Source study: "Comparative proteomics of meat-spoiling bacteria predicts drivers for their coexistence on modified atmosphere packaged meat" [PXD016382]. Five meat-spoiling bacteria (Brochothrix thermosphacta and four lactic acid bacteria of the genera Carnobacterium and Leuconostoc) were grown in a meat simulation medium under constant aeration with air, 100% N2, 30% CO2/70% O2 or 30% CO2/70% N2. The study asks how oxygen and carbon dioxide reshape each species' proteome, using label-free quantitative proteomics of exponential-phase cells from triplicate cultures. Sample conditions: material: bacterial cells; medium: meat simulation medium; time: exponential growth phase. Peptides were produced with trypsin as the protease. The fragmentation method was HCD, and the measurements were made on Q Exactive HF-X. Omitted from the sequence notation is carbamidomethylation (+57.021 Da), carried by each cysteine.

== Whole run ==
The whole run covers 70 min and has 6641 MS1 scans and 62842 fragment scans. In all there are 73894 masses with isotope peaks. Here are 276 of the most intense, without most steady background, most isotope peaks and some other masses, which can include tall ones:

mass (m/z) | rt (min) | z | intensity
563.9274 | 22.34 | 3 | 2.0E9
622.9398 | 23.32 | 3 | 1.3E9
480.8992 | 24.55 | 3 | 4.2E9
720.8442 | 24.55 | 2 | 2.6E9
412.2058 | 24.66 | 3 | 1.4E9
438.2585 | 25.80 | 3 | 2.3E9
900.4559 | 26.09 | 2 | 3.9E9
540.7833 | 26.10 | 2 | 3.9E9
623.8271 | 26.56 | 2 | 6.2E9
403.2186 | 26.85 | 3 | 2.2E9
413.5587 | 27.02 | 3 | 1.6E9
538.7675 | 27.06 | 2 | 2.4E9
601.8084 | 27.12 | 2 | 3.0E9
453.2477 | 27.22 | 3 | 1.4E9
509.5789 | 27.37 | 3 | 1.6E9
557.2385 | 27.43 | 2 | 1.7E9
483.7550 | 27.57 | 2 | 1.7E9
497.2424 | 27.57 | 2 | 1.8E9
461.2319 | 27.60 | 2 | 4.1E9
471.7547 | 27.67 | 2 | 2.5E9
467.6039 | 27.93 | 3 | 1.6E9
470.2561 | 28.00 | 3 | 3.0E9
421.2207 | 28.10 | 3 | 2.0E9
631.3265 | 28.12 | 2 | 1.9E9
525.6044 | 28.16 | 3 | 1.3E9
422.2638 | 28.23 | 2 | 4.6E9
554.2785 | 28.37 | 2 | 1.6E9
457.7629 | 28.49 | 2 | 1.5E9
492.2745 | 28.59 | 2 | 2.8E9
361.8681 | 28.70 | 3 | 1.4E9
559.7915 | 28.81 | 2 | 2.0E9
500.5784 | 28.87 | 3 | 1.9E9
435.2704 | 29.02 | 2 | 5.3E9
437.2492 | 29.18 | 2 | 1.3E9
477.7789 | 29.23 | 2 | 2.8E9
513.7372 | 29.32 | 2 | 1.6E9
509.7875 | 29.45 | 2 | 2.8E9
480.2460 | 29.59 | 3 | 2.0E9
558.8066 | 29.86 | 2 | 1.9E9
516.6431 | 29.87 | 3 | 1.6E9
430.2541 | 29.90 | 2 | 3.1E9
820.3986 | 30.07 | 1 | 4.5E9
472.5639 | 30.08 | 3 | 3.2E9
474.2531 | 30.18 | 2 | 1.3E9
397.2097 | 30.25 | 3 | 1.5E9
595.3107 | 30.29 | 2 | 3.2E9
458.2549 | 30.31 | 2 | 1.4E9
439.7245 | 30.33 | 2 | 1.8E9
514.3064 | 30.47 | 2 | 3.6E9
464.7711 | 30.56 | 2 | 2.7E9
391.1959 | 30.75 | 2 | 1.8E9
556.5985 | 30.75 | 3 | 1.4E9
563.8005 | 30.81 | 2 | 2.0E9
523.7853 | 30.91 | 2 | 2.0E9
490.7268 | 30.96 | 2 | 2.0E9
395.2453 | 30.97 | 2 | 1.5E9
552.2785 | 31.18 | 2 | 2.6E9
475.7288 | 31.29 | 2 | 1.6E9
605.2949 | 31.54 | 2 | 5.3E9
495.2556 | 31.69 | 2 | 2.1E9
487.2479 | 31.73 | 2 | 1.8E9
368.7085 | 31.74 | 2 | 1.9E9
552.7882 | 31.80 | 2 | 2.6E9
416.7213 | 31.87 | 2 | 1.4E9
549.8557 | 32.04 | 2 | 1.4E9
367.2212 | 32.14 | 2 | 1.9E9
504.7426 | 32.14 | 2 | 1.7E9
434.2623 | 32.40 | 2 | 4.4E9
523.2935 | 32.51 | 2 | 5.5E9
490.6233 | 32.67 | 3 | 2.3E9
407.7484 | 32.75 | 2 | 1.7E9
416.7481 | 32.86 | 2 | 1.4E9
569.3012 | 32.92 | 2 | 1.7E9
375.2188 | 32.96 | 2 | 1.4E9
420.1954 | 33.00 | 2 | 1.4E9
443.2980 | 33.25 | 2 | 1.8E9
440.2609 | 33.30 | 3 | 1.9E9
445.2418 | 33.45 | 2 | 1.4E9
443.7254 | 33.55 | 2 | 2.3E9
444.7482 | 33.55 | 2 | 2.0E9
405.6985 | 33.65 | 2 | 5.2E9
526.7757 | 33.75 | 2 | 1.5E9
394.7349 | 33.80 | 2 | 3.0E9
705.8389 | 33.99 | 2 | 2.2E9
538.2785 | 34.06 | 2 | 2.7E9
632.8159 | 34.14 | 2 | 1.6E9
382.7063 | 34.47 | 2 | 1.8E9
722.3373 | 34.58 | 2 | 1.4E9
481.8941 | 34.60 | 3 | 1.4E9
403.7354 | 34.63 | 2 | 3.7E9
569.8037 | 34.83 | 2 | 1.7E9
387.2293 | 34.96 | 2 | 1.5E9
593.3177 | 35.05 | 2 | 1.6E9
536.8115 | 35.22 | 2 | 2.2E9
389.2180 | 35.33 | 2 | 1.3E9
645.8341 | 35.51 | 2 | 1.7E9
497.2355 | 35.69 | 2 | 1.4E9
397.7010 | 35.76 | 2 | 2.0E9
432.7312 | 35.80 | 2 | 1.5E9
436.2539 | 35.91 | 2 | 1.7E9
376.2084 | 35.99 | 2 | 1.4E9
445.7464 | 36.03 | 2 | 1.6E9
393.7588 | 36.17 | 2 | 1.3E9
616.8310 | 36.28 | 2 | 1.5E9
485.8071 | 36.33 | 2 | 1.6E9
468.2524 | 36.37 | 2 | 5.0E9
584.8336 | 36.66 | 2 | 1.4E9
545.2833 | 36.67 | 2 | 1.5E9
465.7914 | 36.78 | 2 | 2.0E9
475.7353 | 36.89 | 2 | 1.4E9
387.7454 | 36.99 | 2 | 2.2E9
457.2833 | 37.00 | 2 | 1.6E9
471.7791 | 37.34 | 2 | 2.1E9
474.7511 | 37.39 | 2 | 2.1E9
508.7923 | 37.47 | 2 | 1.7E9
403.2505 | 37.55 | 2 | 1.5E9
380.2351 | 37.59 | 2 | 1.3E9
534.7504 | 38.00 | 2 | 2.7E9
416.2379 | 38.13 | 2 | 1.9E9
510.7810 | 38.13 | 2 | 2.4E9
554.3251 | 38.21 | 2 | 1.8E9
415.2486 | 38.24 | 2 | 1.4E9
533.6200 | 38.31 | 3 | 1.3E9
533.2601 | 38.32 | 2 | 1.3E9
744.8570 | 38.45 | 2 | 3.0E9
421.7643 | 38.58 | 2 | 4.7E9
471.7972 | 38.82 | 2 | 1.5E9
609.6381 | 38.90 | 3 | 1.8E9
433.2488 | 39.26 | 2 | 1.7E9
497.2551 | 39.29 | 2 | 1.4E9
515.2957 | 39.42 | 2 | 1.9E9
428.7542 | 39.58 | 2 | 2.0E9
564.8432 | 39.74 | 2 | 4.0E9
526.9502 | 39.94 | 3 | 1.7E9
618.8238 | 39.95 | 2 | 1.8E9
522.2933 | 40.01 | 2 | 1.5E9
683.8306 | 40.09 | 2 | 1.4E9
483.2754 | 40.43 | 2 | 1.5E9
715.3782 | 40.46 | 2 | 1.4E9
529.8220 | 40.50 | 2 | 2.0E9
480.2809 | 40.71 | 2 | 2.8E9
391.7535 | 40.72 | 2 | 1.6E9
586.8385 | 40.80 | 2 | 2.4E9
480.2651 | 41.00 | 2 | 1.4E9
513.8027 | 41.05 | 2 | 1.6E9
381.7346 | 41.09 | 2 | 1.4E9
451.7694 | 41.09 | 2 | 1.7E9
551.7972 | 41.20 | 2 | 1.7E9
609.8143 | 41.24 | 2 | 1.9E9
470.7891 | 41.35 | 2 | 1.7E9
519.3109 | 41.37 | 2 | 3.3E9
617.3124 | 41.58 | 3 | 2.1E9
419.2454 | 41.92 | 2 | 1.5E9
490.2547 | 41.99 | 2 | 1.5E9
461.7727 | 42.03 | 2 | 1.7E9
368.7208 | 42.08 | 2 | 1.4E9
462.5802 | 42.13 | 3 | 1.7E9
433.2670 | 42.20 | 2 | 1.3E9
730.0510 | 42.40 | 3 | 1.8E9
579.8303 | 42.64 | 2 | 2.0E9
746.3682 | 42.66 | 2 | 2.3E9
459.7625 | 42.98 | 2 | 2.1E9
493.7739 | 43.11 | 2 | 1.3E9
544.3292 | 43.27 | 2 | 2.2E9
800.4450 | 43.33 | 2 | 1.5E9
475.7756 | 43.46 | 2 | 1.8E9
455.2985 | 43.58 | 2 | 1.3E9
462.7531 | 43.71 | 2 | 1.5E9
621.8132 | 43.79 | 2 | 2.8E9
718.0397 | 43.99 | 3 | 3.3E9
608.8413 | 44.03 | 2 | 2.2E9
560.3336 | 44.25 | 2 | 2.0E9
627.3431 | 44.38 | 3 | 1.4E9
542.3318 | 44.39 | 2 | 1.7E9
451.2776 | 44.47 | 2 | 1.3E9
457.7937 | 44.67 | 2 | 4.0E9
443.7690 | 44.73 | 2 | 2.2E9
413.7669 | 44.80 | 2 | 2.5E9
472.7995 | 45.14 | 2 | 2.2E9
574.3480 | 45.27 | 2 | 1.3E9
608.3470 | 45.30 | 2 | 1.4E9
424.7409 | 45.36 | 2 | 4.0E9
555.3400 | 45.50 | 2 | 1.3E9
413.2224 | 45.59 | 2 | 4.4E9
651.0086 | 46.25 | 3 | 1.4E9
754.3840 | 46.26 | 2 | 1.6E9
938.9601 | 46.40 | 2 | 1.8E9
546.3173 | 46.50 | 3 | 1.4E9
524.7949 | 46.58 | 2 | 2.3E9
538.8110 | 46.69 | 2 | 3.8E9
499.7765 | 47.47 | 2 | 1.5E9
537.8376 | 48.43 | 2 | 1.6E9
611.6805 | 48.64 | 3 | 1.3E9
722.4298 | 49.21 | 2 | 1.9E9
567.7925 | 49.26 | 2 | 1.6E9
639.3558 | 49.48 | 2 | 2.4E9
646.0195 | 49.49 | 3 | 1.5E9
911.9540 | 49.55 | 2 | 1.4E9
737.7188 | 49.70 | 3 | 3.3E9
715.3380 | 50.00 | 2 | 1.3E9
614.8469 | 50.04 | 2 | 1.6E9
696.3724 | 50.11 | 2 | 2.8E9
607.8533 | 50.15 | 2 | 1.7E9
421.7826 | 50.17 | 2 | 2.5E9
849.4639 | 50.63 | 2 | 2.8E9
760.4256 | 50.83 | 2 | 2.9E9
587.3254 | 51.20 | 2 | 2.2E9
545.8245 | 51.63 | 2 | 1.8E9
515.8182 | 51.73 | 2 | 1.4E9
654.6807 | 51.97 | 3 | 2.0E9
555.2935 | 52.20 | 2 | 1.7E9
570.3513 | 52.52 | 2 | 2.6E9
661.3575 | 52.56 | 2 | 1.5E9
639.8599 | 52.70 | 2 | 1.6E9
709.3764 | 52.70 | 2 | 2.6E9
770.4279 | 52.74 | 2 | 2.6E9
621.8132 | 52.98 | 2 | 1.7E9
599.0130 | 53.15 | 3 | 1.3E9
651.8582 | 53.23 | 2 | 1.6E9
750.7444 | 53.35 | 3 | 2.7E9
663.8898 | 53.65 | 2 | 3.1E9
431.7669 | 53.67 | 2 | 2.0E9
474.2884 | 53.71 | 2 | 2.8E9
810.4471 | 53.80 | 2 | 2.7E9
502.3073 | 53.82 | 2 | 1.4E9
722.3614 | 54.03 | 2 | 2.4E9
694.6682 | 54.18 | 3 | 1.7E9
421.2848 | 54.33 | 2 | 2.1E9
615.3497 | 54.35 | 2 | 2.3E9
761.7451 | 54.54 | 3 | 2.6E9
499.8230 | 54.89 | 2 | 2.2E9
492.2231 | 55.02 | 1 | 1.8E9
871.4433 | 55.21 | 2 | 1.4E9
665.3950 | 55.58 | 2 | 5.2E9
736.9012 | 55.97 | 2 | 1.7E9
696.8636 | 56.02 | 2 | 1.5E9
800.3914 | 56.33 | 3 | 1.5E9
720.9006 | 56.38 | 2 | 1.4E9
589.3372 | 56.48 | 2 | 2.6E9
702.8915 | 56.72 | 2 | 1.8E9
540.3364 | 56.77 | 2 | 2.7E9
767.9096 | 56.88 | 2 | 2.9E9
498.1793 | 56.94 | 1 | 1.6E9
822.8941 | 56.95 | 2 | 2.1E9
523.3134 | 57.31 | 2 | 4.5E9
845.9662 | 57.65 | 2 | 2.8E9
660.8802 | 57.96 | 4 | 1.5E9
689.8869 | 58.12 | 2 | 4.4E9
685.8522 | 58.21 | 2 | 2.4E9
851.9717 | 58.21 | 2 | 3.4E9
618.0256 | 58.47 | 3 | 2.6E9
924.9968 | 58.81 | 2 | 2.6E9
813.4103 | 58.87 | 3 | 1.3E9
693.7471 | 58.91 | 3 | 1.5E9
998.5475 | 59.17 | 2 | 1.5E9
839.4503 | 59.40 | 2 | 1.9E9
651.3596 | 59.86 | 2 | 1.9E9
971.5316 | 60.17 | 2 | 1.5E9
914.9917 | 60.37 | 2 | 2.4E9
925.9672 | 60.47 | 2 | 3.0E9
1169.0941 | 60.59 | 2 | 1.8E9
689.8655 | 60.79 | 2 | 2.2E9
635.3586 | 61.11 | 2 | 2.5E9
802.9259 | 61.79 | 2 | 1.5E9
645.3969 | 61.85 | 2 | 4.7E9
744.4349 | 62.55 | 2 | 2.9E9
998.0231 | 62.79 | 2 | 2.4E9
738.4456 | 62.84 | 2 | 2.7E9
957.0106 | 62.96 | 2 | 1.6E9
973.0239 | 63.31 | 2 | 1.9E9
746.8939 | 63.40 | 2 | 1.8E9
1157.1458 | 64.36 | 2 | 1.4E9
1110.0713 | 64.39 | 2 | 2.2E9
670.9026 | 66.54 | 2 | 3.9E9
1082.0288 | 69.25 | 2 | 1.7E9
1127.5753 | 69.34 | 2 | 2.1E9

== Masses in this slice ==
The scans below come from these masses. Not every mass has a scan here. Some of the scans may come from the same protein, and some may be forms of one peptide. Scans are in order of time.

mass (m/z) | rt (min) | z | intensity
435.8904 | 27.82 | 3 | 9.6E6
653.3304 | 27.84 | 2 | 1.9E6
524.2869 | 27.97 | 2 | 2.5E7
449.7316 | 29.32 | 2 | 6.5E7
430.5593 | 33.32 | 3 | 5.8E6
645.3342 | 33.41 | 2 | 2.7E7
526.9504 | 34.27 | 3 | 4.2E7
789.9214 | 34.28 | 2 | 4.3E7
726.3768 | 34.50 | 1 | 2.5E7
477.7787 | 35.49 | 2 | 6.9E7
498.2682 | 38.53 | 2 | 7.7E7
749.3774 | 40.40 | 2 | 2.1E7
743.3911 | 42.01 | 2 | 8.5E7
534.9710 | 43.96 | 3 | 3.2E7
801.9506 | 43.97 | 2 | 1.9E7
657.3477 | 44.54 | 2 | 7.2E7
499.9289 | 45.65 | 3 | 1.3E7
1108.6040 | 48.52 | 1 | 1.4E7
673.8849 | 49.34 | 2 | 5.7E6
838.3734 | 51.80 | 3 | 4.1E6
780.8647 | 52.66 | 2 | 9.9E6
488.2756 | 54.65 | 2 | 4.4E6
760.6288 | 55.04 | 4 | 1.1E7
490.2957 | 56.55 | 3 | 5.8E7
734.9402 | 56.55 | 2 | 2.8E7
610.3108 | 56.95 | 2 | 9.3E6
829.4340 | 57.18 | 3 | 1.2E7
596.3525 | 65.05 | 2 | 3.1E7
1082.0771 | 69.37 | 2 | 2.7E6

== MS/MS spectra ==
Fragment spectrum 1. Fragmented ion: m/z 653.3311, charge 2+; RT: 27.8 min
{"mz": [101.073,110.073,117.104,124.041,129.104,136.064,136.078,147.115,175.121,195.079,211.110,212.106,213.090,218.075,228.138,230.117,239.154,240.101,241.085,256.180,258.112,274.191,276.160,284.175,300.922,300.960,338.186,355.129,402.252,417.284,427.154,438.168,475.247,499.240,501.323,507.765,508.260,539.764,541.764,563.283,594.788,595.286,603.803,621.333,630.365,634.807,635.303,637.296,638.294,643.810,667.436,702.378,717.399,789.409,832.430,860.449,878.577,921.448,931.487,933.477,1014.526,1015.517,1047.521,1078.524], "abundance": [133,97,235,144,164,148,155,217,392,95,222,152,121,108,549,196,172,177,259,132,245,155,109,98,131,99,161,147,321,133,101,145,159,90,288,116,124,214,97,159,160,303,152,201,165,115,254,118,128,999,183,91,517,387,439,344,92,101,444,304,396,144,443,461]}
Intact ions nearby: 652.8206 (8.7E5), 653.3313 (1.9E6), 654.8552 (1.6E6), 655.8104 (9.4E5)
Assigned peaks:
175.12 y_1
338.19 y_2
475.25 y_3
702.38 y_5
789.41 y_6
860.45 y_7
931.49 y_8
1078.52 y_9
539.76 y_9++
228.14 b_2
1014.53 y_9-CH4SO
507.77 y_9-CH4SO++
594.79 y_10-H2O++
595.29 y_10-NH3++
211.11 b_2-NH3
499.24 b_5-H2O
621.33 precursor-CH4SO++
212.11 internal AAS-H2O
230.12 internal AAS
101.07 Imm-Q
110.07 Imm-H
136.08 Imm-Y
Call: VQM(ox)AASNLHYR
Est. probability: 99%
Protein: Cysteine--tRNA ligase (cysS, A0AAW9JV84)

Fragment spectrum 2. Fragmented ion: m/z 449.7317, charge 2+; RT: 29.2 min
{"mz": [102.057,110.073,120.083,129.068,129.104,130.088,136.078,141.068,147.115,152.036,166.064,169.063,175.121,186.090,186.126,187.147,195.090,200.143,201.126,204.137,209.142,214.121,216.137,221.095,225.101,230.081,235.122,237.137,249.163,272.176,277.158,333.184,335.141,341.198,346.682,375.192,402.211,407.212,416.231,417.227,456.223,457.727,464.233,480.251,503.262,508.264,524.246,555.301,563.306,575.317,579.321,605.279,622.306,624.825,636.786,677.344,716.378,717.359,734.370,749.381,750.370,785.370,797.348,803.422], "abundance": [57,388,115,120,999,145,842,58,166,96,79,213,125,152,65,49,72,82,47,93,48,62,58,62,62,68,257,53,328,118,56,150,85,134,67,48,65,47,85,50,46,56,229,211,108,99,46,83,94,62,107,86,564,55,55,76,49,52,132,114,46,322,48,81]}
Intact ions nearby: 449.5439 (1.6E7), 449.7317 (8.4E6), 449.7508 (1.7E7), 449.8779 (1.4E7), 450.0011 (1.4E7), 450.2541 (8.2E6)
Assigned peaks:
175.12 y_1
407.21 y_3
508.26 y_4
622.31 y_5
785.37 y_6
277.16 b_2
605.28 b_5-H2O
249.16 a_2
136.08 Imm-Y
Call: IYNTMTR
Est. probability: 98%
Protein: Cysteine--tRNA ligase (cysS, A0AAW9JV84)

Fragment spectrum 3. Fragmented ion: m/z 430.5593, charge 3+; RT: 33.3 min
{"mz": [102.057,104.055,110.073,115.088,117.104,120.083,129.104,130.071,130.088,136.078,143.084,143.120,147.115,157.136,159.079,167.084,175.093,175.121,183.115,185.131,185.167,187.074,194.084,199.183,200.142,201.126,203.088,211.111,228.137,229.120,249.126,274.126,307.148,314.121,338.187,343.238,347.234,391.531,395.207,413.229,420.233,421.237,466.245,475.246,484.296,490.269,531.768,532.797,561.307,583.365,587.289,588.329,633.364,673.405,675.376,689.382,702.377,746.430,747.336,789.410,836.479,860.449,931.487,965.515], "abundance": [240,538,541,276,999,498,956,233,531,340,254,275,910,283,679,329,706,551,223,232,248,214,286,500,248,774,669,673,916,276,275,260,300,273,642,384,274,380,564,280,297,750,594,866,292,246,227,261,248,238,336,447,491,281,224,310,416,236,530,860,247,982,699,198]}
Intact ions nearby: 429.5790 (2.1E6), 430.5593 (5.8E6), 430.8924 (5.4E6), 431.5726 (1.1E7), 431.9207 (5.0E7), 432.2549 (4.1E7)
Relative to scan 1, this peptide measures about 15.99 Da lighter. The peaks in common include that scan's b_2, y_1, y_2, y_3, y_5, y_6, y_7 and y_8. Shifted by that mass, divided by the ion's charge: that scan's y_9++ to 531.77.
Assigned peaks:
175.12 y_1
338.19 y_2
475.25 y_3
588.33 y_4
702.38 y_5
789.41 y_6
395.21 y_6++
860.45 y_7
931.49 y_8
466.25 y_8++
531.77 y_9++
228.14 b_2
587.29 y_10-NH3++
211.11 b_2-NH3
200.14 a_2
274.13 internal MAA
104.06 Imm-M
110.07 Imm-H
136.08 Imm-Y
Call: VQMAASNLHYR
Est. probability: 99%
Protein: Cysteine--tRNA ligase (cysS, A0AAW9JV84)

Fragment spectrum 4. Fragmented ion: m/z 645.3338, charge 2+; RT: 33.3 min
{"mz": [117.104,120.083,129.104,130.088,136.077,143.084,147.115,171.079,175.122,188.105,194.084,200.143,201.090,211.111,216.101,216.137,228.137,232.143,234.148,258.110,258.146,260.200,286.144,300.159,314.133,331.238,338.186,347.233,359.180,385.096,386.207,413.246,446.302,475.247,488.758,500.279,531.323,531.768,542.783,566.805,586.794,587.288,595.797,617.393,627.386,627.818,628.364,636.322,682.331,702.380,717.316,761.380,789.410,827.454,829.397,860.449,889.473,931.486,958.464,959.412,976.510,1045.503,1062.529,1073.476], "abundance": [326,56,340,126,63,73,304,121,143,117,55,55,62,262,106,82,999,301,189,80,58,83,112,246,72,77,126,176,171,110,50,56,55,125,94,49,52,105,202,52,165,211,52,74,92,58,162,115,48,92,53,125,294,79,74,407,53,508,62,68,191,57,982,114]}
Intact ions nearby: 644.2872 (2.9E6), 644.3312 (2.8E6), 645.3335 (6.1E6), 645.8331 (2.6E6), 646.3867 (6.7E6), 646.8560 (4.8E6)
Same neutral mass as scan 3, at another charge and at about the same time. Shared peaks include that scan's y_1, y_2, y_3, y_5, y_6, y_7, y_8 and y_9++.
Assigned peaks:
175.12 y_1
338.19 y_2
475.25 y_3
702.38 y_5
789.41 y_6
860.45 y_7
931.49 y_8
1062.53 y_9
531.77 y_9++
595.80 y_10++
228.14 b_2
359.18 b_3
386.21 y_6-H2O++
1045.50 y_9-NH3
586.79 y_10-H2O++
587.29 y_10-NH3++
211.11 b_2-NH3
200.14 a_2
636.32 precursor-H2O++
143.08 internal AA
136.08 Imm-Y
Call: VQMAASNLHYR
Est. probability: 99%
Protein: Cysteine--tRNA ligase (cysS, A0AAW9JV84)

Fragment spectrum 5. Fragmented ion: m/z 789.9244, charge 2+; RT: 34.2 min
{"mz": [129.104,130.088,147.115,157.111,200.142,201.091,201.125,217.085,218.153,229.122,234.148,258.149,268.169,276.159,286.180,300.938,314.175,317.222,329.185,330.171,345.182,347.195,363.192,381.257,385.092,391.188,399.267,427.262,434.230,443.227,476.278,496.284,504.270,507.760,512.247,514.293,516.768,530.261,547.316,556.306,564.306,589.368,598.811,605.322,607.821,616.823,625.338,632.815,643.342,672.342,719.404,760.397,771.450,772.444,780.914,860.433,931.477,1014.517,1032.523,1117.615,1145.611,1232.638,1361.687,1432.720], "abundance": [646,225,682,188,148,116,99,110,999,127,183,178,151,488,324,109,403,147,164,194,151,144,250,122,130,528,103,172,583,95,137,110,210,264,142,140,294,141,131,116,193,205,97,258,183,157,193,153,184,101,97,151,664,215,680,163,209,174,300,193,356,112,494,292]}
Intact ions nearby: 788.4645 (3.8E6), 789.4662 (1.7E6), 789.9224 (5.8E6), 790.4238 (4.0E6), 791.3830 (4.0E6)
Assigned peaks:
147.12 y_1
218.15 y_2
347.20 y_3
434.23 y_4
547.32 y_5
719.40 y_7
860.43 b_7
931.48 b_8
1032.52 b_9
516.77 b_9++
1145.61 b_10
1232.64 b_11
616.82 b_11++
1361.69 b_12
1432.72 b_13
129.10 y_1-H2O
130.09 y_1-NH3
200.14 y_2-H2O
201.13 y_2-NH3
329.19 y_3-H2O
330.17 y_3-NH3
1014.52 b_9-H2O
507.76 b_9-H2O++
564.31 b_10-H2O++
607.82 b_11-H2O++
672.34 b_12-H2O++
1117.62 a_10
780.91 precursor-H2O++
201.09 internal EA
217.09 internal SE
268.17 internal ATI-H2O
286.18 internal ATI
Call: RPISYNEATISEAK
Est. probability: 99%
Protein: Cysteine--tRNA ligase (cysS, A0AAW9JV84)

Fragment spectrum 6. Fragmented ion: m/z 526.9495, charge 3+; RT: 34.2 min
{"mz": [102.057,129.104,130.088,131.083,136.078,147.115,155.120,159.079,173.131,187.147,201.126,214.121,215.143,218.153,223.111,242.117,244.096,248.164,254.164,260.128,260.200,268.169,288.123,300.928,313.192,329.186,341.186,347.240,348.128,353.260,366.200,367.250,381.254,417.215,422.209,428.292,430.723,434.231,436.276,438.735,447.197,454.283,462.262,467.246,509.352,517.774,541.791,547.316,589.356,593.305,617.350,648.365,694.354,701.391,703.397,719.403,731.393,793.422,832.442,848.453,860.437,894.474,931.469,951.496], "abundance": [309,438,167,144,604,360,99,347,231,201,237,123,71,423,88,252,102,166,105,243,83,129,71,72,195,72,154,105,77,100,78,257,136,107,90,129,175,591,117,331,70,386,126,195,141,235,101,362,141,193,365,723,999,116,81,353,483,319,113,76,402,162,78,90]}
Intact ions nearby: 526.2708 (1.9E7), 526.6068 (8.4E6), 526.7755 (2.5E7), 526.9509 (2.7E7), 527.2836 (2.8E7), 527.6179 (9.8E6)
The same neutral mass as scan 5, at another charge and at about the same time. Recurring here: that scan's b_7, b_8, y_1, y_2, y_4, y_5 and y_7.
Assigned peaks:
147.12 y_1
218.15 y_2
434.23 y_4
547.32 y_5
648.37 y_6
719.40 y_7
848.45 y_8
254.16 b_2
367.25 b_3
454.28 b_4
617.35 b_5
731.39 b_6
366.20 b_6++
860.44 b_7
430.72 b_7++
931.47 b_8
129.10 y_1-H2O
130.09 y_1-NH3
201.13 y_2-NH3
329.19 y_3-H2O
701.39 y_7-H2O
436.28 b_4-H2O
422.21 b_7-NH3++
589.36 a_5
703.40 a_6
832.44 a_7
187.15 internal TI-CO
215.14 internal TI
244.10 internal NE
288.12 internal SEA
102.06 Imm-E
136.08 Imm-Y
Call: RPISYNEATISEAK
Est. probability: 99%
Protein: Cysteine--tRNA ligase (cysS, A0AAW9JV84)
Likely also present: TGTVTMDVTK (2+, m/z 526.78): b_2 159.08, y_2 248.16, b_3 260.13, y_4 462.26, y_5 593.31, y_6 694.35, y_7 793.42, y_8 894.47, y_9 951.50

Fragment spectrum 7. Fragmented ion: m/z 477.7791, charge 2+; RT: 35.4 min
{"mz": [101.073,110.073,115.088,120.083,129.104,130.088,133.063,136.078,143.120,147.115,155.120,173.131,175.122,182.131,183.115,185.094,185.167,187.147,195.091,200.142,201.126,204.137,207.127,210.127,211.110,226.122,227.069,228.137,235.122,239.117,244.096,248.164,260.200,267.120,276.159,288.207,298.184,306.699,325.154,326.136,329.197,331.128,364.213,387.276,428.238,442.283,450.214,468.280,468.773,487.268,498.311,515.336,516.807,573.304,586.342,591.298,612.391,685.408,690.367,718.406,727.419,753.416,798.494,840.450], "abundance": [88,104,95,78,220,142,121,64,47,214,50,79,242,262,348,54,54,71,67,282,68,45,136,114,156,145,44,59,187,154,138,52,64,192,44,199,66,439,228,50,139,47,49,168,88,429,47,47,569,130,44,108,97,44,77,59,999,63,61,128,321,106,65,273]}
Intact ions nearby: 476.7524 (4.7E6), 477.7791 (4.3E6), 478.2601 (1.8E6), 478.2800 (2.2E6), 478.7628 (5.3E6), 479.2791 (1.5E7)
Assigned peaks:
175.12 y_1
288.21 y_2
387.28 y_3
515.34 y_4
612.39 y_5
306.70 y_5++
727.42 y_6
364.21 y_6++
228.14 b_2
498.31 y_4-NH3
298.18 y_5-NH3++
210.13 b_2-H2O
211.11 b_2-NH3
325.15 b_3-H2O
326.14 b_3-NH3
101.07 a_1
200.14 a_2
468.77 precursor-H2O++
226.12 internal PQ
Call: QVDPQVLR
Est. probability: 99%
Protein: Cysteine--tRNA ligase (cysS, A0AAW9JV84)

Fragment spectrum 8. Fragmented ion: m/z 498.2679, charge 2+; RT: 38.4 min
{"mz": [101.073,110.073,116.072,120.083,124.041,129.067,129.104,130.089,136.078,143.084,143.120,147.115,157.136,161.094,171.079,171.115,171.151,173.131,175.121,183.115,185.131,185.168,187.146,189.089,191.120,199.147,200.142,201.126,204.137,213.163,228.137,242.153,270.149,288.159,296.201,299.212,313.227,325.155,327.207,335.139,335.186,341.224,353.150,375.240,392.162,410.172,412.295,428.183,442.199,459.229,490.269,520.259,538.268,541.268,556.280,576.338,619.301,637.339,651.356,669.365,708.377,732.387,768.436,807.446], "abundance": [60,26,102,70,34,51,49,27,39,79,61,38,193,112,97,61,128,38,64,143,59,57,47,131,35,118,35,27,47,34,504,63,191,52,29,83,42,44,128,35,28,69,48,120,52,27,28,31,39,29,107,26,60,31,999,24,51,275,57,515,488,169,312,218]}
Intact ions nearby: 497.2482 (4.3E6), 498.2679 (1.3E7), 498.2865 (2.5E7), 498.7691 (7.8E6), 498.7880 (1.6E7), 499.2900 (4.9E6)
Assigned peaks:
175.12 y_1
375.24 y_3
490.27 y_4
637.34 y_5
708.38 y_6
807.45 y_7
189.09 b_2
288.16 b_3
171.08 b_2-H2O
270.15 b_3-H2O
161.09 a_2
120.08 Imm-F
Call: STVAFDTVR
Est. probability: 99%
Protein: Cysteine--tRNA ligase (cysS, A0AAW9JV84)

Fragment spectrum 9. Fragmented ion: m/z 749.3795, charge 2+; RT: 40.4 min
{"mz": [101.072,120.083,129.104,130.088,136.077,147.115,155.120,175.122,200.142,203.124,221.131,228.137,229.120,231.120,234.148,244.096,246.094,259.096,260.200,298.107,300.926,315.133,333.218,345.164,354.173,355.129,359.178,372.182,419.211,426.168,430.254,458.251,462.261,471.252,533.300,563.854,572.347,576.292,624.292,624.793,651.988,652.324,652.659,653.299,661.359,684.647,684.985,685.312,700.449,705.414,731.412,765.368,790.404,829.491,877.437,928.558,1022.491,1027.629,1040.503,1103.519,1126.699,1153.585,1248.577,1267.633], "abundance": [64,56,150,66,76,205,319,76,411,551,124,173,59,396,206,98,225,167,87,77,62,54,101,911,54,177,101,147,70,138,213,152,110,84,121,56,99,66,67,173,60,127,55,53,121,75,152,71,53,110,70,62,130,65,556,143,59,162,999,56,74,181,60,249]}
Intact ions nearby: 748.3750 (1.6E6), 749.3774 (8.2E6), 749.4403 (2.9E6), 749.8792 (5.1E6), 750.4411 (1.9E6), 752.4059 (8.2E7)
Assigned peaks:
147.12 y_1
234.15 y_2
333.22 y_3
462.26 y_4
533.30 y_5
661.36 y_6
790.40 y_7
877.44 y_8
1040.50 y_9
1153.59 y_10
1267.63 y_11
231.12 b_2
345.16 b_3
458.25 b_4
129.10 y_1-H2O
130.09 y_1-NH3
1022.49 y_9-H2O
203.12 a_2
430.25 a_4
200.14 internal NI-CO
228.14 internal NI
229.12 internal EV
246.09 internal MN
359.18 internal MNI
101.07 Imm-Q
136.08 Imm-Y
Call: VMNIYSEQAEVSK
Est. probability: 99%
Protein: Cysteine--tRNA ligase (cysS, A0AAW9JV84)
Likely also present: EEIVVVEKPSQLK (2+, m/z 749.44): b_2 259.10, y_2 260.20, b_3 372.18, b_4 471.25, y_5 572.35, y_6 700.45, y_7 829.49, y_8 928.56, y_9 1027.63, y_10 1126.70

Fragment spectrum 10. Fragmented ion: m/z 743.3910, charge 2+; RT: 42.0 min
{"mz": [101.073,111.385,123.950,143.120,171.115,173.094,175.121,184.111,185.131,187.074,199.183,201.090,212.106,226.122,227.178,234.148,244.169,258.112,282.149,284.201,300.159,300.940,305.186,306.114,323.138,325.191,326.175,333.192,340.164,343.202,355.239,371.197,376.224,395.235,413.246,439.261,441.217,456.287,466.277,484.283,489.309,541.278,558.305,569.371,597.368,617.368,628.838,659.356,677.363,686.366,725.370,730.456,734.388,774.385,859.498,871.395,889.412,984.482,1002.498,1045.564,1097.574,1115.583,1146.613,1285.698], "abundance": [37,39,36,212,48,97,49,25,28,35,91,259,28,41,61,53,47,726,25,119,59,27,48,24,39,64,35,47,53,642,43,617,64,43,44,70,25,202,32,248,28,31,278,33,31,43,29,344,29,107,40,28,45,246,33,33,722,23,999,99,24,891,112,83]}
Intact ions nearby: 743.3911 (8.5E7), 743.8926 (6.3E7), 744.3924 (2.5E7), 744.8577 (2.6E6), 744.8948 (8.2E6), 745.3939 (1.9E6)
Assigned peaks:
175.12 y_1
333.19 y_3
558.31 y_5
659.36 y_6
774.39 y_7
889.41 y_8
1002.50 y_9
1115.58 y_10
1285.70 y_12
201.09 b_2
258.11 b_3
371.20 b_4
484.28 b_5
597.37 b_6
541.28 y_5-NH3
871.40 y_8-H2O
984.48 y_9-H2O
1097.57 y_10-H2O
466.28 b_5-H2O
173.09 a_2
343.20 a_4
456.29 a_5
569.37 a_6
734.39 precursor-H2O++
143.12 internal GI-CO
171.12 internal GI
187.07 internal EG
199.18 internal II-CO
226.12 internal PQ
227.18 internal II
282.15 internal EGI-H2O
284.20 internal GII
300.16 internal EGI
413.25 internal EGII
101.07 Imm-Q
Call: AEGIIIDDTPQGTR
Est. probability: 99%
Protein: Cysteine--tRNA ligase (cysS, A0AAW9JV84)

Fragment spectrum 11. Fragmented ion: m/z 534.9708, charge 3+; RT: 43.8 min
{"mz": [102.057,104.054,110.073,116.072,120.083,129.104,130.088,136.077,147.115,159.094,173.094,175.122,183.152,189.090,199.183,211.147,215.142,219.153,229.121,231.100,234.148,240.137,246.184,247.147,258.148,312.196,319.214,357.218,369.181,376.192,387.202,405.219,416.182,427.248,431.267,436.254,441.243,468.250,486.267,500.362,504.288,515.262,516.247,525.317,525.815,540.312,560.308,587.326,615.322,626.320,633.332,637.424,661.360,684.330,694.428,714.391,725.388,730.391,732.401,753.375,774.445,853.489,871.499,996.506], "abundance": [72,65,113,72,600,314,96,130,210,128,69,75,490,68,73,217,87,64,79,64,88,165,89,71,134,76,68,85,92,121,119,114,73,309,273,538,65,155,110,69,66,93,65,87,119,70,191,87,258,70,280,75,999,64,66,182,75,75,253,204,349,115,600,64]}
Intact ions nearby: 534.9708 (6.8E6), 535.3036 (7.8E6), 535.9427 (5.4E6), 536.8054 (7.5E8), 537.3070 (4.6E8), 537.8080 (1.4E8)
Assigned peaks:
147.12 y_1
246.18 y_2
431.27 y_4
560.31 y_5
661.36 y_6
774.45 y_7
871.50 y_8
436.25 y_8++
258.15 b_2
633.33 b_5
732.40 b_6
129.10 y_1-H2O
130.09 y_1-NH3
357.22 y_3-NH3
853.49 y_8-H2O
427.25 y_8-H2O++
240.14 b_2-H2O
369.18 b_3-H2O
468.25 b_4-H2O
714.39 b_6-H2O
102.06 a_1
183.15 internal PL-CO
211.15 internal PL
215.14 internal LT
219.15 internal VF-CO
229.12 internal EV
231.10 internal TE
247.15 internal VF
312.20 internal PLT
376.19 internal EVF
416.18 internal TEGQ
441.24 internal PLTE
504.29 internal KEVF
626.32 internal PLTEGQ
120.08 Imm-F
Call: EKEVFVPLTEGQVK
Est. probability: 99%
Protein: Cysteine--tRNA ligase (cysS, A0AAW9JV84)

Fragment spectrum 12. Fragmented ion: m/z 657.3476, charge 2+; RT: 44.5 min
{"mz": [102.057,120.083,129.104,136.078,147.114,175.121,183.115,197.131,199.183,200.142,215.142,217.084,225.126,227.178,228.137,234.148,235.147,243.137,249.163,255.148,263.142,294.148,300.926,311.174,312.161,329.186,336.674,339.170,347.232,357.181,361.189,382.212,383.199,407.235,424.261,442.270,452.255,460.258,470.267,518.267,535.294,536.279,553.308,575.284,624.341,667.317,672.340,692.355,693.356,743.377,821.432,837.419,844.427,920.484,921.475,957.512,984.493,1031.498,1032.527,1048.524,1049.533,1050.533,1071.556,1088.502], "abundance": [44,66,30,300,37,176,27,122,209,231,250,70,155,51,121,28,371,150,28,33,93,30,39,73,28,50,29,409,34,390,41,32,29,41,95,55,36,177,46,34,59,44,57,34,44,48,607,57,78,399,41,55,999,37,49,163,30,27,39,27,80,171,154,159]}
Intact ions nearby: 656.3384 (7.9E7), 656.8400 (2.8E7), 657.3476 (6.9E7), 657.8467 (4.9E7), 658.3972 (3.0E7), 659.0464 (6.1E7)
Assigned peaks:
175.12 y_1
361.19 y_3
460.26 y_4
575.28 y_5
672.34 y_6
336.67 y_6++
743.38 y_7
844.43 y_8
957.51 y_9
1071.56 y_10
536.28 y_10++
243.14 b_2
357.18 b_3
470.27 b_4
225.13 b_2-H2O
339.17 b_3-H2O
452.26 b_4-H2O
553.31 b_5-H2O
624.34 b_6-H2O
102.06 a_1
215.14 a_2
329.19 a_3
442.27 a_4
200.14 internal LN-CO
228.14 internal LN
312.16 internal PDV
383.20 internal APDV
Call: ELNITAPDVADR
Est. probability: 99%
Protein: Cysteine--tRNA ligase (cysS, A0AAW9JV84)

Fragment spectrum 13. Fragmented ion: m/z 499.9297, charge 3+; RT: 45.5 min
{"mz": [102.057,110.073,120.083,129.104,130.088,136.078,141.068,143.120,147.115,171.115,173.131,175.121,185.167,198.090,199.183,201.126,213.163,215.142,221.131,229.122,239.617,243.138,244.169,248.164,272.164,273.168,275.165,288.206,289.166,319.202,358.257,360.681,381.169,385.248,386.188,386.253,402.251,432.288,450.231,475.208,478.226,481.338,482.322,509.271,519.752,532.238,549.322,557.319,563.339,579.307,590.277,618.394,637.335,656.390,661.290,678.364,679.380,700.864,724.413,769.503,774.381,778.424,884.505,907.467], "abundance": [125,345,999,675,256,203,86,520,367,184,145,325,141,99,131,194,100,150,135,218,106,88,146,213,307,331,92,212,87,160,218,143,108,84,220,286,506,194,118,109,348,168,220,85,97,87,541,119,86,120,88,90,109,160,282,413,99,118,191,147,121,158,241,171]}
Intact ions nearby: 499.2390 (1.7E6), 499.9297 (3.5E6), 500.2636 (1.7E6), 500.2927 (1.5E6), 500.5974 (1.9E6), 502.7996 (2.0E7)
Assigned peaks:
147.12 y_1
248.16 y_2
319.20 y_3
432.29 y_4
618.39 y_6
778.42 y_7
907.47 y_8
579.31 y_10++
700.86 y_12++
478.23 b_4
239.62 b_4++
360.68 b_6++
129.10 y_1-H2O
130.09 y_1-NH3
475.21 b_8-H2O++
450.23 a_4
385.25 internal VLAT
102.06 Imm-E
110.07 Imm-H
Call: PGWHIECSVLATK
Est. probability: 99%
Protein: Cysteine--tRNA ligase (cysS, A0AAW9JV84)

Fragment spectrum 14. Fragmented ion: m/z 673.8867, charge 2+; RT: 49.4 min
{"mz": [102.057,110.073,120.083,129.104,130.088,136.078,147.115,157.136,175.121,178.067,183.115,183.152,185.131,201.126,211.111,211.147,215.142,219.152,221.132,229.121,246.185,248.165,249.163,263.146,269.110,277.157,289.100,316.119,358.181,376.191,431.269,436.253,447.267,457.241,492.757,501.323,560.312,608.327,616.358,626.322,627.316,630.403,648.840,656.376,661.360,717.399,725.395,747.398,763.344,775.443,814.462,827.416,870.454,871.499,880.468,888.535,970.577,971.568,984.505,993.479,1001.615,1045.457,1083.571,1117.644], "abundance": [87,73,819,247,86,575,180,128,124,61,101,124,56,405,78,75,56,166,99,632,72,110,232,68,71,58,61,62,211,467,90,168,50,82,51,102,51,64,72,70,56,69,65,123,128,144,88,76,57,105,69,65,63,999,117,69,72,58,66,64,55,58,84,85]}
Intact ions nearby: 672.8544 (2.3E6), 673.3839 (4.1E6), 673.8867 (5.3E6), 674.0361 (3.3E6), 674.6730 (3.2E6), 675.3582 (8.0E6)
Assigned peaks:
147.12 y_1
246.19 y_2
431.27 y_4
560.31 y_5
661.36 y_6
871.50 y_8
436.25 y_8++
970.58 y_9
1117.64 y_10
229.12 b_2
376.19 b_3
129.10 y_1-H2O
130.09 y_1-NH3
211.11 b_2-H2O
358.18 b_3-H2O
102.06 a_1
201.13 a_2
183.15 internal PL-CO
211.15 internal PL
215.14 internal LT
626.32 internal PLTEGQ
120.08 Imm-F
Call: EVFVPLTEGQVK selected as M+1
Est. probability: 99%
Protein: Cysteine--tRNA ligase (cysS, A0AAW9JV84)

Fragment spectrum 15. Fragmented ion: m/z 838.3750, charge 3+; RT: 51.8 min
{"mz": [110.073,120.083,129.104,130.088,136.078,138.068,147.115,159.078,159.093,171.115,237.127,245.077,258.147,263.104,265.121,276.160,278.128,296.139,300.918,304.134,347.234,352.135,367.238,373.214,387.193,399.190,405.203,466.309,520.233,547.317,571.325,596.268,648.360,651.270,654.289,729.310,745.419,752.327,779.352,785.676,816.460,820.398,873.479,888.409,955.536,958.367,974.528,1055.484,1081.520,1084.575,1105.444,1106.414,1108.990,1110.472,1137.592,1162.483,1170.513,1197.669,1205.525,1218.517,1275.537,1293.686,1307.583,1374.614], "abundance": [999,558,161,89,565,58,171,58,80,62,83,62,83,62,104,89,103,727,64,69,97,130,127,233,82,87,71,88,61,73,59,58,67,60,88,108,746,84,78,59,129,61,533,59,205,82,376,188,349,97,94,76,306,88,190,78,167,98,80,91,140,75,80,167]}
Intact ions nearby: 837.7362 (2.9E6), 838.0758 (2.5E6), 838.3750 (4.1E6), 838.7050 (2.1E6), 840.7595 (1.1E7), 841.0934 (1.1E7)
Assigned peaks:
147.12 y_1
276.16 y_2
405.20 y_3
520.23 y_4
651.27 y_5
752.33 y_6
1055.48 y_9
1170.51 y_10
1307.58 y_11
654.29 y_11++
1108.99 y_18++
159.08 b_2
296.14 b_3
888.41 b_8
1205.53 b_10
729.31 b_12++
129.10 y_1-H2O
130.09 y_1-NH3
258.15 y_2-H2O
387.19 y_3-H2O
278.13 b_3-H2O
1110.47 b_19-NH3++
110.07 Imm-H
120.08 Imm-F
136.08 Imm-Y
159.09 Imm-W
Call: TGHPFANYWMHN(deam)GFVTMDEEK selected as M+1
Est. probability: 90%
Protein: Cysteine--tRNA ligase (cysS, A0AAW9JV84)

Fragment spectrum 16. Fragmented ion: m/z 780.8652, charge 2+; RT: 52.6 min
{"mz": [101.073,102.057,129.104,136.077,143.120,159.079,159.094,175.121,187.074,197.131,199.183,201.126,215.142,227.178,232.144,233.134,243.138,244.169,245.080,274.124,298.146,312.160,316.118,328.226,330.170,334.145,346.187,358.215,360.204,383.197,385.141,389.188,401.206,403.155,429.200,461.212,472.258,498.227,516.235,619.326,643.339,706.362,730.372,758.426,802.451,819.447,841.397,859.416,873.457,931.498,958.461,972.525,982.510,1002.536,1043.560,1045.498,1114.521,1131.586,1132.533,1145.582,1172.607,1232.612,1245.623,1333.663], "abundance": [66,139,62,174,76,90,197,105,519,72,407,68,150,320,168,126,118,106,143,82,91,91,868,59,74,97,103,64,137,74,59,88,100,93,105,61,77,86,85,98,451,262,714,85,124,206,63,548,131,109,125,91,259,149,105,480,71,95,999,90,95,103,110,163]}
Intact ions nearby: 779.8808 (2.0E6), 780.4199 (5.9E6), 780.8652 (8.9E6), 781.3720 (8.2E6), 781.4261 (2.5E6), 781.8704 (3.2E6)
Assigned peaks:
175.12 y_1
232.14 y_2
360.20 y_4
643.34 y_6
730.37 y_7
859.42 y_8
1045.50 y_9
1132.53 y_10
1245.62 y_11
187.07 b_2
316.12 b_3
429.20 b_4
516.24 b_5
1114.52 y_10-H2O
498.23 b_5-H2O
159.08 a_2
401.21 a_4
201.13 internal IS
215.14 internal EI-CO
243.14 internal EI
245.08 internal DE
274.12 internal SW
312.16 internal EIS-H2O
330.17 internal EIS
102.06 Imm-E
159.09 Imm-W
Call: ADEISWESPWGAGR
Est. probability: 99%
Protein: Cysteine--tRNA ligase (cysS, A0AAW9JV84)

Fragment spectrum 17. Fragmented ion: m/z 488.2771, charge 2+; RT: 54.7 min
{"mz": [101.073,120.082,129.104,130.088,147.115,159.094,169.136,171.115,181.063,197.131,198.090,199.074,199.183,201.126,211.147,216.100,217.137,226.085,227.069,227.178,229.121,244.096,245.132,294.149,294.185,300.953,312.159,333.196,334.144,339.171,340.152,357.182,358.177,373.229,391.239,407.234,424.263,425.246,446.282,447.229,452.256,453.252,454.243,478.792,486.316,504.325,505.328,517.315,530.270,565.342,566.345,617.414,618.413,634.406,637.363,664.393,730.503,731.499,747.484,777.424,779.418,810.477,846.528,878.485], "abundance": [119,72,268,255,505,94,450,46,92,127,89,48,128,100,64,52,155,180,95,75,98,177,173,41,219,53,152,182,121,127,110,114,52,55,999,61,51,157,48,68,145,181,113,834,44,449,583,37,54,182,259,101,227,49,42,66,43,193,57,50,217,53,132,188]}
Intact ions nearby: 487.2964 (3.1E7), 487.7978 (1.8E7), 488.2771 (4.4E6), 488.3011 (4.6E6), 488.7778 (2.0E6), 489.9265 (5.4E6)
Assigned peaks:
147.12 y_1
333.20 y_2
446.28 y_3
517.32 y_4
664.39 y_5
779.42 y_6
878.49 y_7
197.13 b_2
312.16 b_3
530.27 b_5
129.10 y_1-H2O
130.09 y_1-NH3
294.15 b_3-H2O
169.14 a_2
334.14 internal DFA
447.23 internal DFAL
120.08 Imm-F
159.09 Imm-W
Call: PVDFALWK
Est. probability: 99%
Protein: Cysteine--tRNA ligase (cysS, A0AAW9JV84)

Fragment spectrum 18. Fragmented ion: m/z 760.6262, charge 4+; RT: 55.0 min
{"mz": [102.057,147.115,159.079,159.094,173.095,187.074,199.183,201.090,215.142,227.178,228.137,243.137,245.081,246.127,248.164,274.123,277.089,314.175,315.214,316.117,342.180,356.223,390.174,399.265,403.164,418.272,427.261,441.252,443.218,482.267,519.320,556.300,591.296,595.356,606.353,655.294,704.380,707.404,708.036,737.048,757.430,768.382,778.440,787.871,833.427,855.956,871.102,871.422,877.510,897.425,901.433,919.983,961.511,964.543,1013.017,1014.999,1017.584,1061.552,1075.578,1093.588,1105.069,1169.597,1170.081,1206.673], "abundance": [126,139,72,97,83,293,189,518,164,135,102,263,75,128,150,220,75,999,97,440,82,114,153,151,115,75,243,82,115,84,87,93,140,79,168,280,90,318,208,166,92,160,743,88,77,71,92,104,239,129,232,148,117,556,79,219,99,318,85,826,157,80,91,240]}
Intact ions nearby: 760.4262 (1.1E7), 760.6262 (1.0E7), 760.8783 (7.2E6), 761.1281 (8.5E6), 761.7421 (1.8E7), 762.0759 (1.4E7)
Assigned peaks:
147.12 y_1
248.16 y_2
855.96 y_15++
919.98 y_17++
1013.02 y_18++
1061.55 y_19++
708.04 y_19+++
1105.07 y_20++
737.05 y_20+++
1169.60 y_21++
871.10 y_23+++
187.07 b_2
316.12 b_3
159.08 a_2
403.16 internal SWE
102.06 Imm-E
159.09 Imm-W
Call: ADEISWESPWGAGRPGWHIECSVLATK
Est. probability: 90%
Protein: Cysteine--tRNA ligase (cysS, A0AAW9JV84)
Likely also present: AELIESVATSTGLTK (2+, m/z 760.43): b_2 201.09, b_3 314.18, y_4 418.27, b_4 427.26, y_5 519.32, y_6 606.35, y_7 707.40, y_8 778.44, y_9 877.51, y_10 964.54, y_11 1093.59, y_12 1206.67

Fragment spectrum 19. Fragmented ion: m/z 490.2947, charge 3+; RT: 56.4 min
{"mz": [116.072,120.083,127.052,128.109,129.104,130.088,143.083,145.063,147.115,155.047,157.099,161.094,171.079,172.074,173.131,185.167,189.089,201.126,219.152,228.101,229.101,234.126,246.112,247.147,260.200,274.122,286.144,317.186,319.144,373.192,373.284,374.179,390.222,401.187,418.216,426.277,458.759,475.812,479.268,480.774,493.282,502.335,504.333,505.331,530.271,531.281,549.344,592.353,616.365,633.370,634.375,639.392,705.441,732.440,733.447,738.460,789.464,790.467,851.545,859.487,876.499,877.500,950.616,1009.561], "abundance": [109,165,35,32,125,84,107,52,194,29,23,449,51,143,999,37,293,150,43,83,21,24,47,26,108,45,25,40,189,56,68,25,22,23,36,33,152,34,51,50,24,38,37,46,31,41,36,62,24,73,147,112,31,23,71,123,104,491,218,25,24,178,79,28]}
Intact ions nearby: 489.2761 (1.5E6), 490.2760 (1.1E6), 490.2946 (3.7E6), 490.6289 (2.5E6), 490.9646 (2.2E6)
Assigned peaks:
147.12 y_1
260.20 y_2
373.28 y_3
502.34 y_4
639.39 y_5
738.46 y_6
851.55 y_7
426.28 y_7++
950.62 y_8
475.81 y_8++
549.34 y_9++
201.13 b_2
129.10 y_1-H2O
130.09 y_1-NH3
173.13 a_2
319.14 internal GNF
418.22 internal GNFV
479.27 internal LVHE
493.28 internal HELI
120.08 Imm-F
Call: SLGNFVLVHELIK
Est. probability: 99%
Protein: Cysteine--tRNA ligase (cysS, A0AAW9JV84)

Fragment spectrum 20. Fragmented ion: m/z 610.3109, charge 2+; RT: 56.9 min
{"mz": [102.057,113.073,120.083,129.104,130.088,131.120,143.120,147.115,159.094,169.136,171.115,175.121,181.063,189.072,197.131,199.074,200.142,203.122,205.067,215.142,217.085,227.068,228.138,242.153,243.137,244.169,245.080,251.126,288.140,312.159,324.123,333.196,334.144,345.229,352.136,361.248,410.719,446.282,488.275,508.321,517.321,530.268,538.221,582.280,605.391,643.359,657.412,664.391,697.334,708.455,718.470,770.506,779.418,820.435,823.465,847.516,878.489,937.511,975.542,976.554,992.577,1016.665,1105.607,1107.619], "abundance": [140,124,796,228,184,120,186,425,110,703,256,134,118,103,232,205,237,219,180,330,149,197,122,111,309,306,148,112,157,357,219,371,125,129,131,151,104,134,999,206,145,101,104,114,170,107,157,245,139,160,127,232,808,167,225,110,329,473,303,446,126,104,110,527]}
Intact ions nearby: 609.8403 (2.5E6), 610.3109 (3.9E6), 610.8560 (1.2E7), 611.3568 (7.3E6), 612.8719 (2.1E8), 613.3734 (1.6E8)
Against scan 17, the neutral mass is about 244.07 Da heavier. The peaks in common include scan 17's y_1, y_2, y_3, y_4, y_5, y_6 and y_7.
Assigned peaks:
147.12 y_1
333.20 y_2
446.28 y_3
517.32 y_4
664.39 y_5
779.42 y_6
878.49 y_7
975.54 y_8
488.28 y_8++
245.08 b_2
129.10 y_1-H2O
130.09 y_1-NH3
227.07 b_2-H2O
324.12 b_3-H2O
538.22 b_5-H2O
102.06 a_1
217.09 a_2
312.16 internal DPV
334.14 internal DFA
530.27 internal PVDFA
120.08 Imm-F
159.09 Imm-W
Call: EDPVDFALWK
Est. probability: 99%
Protein: Cysteine--tRNA ligase (cysS, A0AAW9JV84)
Likely also present: IEEELFLGLR (2+, m/z 609.85): y_1 175.12, b_2 243.14, y_3 345.23, y_6 718.47, y_7 847.52, y_8 976.55, y_9 1105.61

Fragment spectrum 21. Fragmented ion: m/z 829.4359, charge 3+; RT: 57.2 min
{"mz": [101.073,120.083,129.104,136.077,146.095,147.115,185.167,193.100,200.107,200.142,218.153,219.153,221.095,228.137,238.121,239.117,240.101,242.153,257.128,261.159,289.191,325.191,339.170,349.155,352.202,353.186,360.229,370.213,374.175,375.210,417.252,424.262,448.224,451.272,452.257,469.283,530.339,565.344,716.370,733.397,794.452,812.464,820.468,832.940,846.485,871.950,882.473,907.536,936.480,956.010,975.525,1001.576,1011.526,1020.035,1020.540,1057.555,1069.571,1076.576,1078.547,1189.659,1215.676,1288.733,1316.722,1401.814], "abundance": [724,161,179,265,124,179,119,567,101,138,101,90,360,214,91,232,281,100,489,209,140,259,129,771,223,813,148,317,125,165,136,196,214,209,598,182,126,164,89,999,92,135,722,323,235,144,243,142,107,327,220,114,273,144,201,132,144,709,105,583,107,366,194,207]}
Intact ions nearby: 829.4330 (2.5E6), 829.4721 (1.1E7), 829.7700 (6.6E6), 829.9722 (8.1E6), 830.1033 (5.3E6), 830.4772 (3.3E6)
Assigned peaks:
147.12 y_1
218.15 y_2
289.19 y_3
417.25 y_4
530.34 y_5
1001.58 y_9
1215.68 y_11
1316.72 y_12
832.94 y_15++
882.47 y_16++
956.01 y_17++
1020.04 y_18++
1069.57 y_19++
221.10 b_2
349.16 b_3
448.22 b_4
129.10 y_1-H2O
200.14 y_2-H2O
1011.53 y_18-NH3++
193.10 a_2
375.21 internal VQF
101.07 Imm-Q
120.08 Imm-F
136.08 Imm-Y
1020.54 y_18++ iso1
Call: GYQVQFVSNFTDVDDKIIQAAK
Est. probability: 99%
Protein: Cysteine--tRNA ligase (cysS, A0AAW9JV84)

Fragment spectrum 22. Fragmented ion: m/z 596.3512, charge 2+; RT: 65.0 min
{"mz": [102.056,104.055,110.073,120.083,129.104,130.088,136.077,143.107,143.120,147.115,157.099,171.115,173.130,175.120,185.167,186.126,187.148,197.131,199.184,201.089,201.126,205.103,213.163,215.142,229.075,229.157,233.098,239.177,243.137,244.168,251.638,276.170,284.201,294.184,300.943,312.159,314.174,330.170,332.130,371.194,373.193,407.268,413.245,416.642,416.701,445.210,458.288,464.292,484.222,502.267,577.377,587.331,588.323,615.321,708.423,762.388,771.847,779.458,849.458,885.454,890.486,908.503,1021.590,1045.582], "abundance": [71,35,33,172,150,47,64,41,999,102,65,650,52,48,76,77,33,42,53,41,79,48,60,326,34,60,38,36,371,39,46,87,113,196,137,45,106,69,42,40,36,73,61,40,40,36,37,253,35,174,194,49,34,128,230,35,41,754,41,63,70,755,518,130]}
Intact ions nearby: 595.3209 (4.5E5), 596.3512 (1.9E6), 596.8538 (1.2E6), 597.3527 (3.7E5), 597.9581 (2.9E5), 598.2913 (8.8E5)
Assigned peaks:
147.12 y_1
294.18 y_2
407.27 y_3
464.29 y_4
577.38 y_5
708.42 y_6
779.46 y_7
908.50 y_8
1021.59 y_9
171.12 b_2
284.20 b_3
413.25 b_4
615.32 b_6
1045.58 b_10
129.10 y_1-H2O
130.09 y_1-NH3
890.49 y_8-H2O
143.12 a_2
587.33 a_6
185.17 internal VI-CO
201.09 internal EA
213.16 internal VI
215.14 internal IE-CO
243.14 internal IE
314.17 internal IEA
332.13 internal EAM
373.19 internal AMLG
102.06 Imm-E
104.06 Imm-M
120.08 Imm-F
Call: AVIEAMLGLFK
Est. probability: 99%
Protein: Cysteine--tRNA ligase (cysS, A0AAW9JV84)

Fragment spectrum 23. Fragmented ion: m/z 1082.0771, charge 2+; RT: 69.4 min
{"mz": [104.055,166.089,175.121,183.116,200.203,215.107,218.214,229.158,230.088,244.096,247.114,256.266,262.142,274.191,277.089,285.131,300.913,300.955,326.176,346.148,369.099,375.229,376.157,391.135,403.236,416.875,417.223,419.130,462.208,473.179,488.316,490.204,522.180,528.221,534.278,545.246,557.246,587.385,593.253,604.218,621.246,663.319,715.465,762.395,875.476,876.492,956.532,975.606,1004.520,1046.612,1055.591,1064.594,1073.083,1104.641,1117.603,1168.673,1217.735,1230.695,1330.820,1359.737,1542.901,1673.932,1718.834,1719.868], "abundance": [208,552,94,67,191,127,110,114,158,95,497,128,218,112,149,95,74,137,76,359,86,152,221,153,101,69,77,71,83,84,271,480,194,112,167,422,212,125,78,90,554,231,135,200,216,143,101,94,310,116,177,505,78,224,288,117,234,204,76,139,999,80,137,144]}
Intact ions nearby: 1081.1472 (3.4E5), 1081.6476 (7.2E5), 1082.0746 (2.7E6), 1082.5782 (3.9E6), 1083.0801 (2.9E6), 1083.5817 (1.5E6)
Assigned peaks:
262.14 y_2
375.23 y_3
488.32 y_4
587.39 y_5
975.61 y_8
1104.64 y_9
1217.74 y_10
1330.82 y_11
1542.90 y_13
1673.93 y_14
247.11 b_2
376.16 b_3
490.20 b_4
621.25 b_5
183.12 b_2-CH4SO
473.18 b_4-NH3
557.25 b_5-CH4SO
604.22 b_5-NH3
462.21 a_4
593.25 a_5
326.18 internal PDI
391.14 internal M(ox)EN
522.18 internal M(ox)ENM
104.06 Imm-M
Call: VM(ox)ENMPDIIEFIQVLIDK
Est. probability: 99%
Protein: Cysteine--tRNA ligase (cysS, A0AAW9JV84)
Likely also present: VDMVDDEELLELVEMEVR (2+, m/z 1082.03): y_1 175.12, b_2 215.11, y_2 274.19, b_3 346.15, y_3 403.24, y_4 534.28, y_5 663.32, y_6 762.40, y_7 875.48, y_8 1004.52, y_9 1117.60, y_10 1230.70, y_11 1359.74, y_14 1718.83

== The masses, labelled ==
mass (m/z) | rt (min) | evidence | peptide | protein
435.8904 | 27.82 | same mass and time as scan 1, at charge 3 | VQM(ox)AASNLHYR | cysS
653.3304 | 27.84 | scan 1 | VQM(ox)AASNLHYR | cysS
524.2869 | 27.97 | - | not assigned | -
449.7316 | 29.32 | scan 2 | IYNTMTR | cysS
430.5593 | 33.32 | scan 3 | VQMAASNLHYR | cysS
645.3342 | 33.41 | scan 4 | VQMAASNLHYR | cysS
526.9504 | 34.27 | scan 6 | RPISYNEATISEAK | cysS
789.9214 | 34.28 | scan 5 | RPISYNEATISEAK | cysS
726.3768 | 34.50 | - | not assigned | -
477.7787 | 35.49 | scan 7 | QVDPQVLR | cysS
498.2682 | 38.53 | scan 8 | STVAFDTVR | cysS
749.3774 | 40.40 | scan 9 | VMNIYSEQAEVSK | cysS
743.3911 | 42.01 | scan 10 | AEGIIIDDTPQGTR | cysS
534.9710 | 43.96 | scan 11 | EKEVFVPLTEGQVK | cysS
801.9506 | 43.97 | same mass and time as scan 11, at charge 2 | EKEVFVPLTEGQVK | cysS
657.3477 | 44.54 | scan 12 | ELNITAPDVADR | cysS
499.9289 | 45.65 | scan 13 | PGWHIECSVLATK | cysS
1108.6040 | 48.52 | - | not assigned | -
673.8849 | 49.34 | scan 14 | EVFVPLTEGQVK selected as M+1 | cysS
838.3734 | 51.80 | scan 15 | TGHPFANYWMHN(deam)GFVTMDEEK selected as M+1 | cysS
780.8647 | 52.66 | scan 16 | ADEISWESPWGAGR | cysS
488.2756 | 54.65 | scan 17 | PVDFALWK | cysS
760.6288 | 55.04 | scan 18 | ADEISWESPWGAGRPGWHIECSVLATK | cysS
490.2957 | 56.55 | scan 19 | SLGNFVLVHELIK | cysS
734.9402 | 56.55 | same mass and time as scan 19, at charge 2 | SLGNFVLVHELIK | cysS
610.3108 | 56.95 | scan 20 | EDPVDFALWK | cysS
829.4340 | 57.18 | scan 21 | GYQVQFVSNFTDVDDKIIQAAK | cysS
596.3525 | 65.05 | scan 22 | AVIEAMLGLFK | cysS
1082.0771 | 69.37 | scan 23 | VM(ox)ENMPDIIEFIQVLIDK | cysS

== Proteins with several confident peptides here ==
- Scans 1, 2, 3, 4, 5, 6, 7, 8, 9, 10, 11, 12, 13, 14, 15, 16, 17, 18, 19, 20, 21, 22 and 23: 20 peptides of Cysteine--tRNA ligase (cysS, A0AAW9JV84). These scans cover residues 4-24, 43-51, 58-91, 114-131, 179-188, 192-218, 249-269, 273-293, 303-316, 322-332, 380-403 and 452-465 of its 469 residues.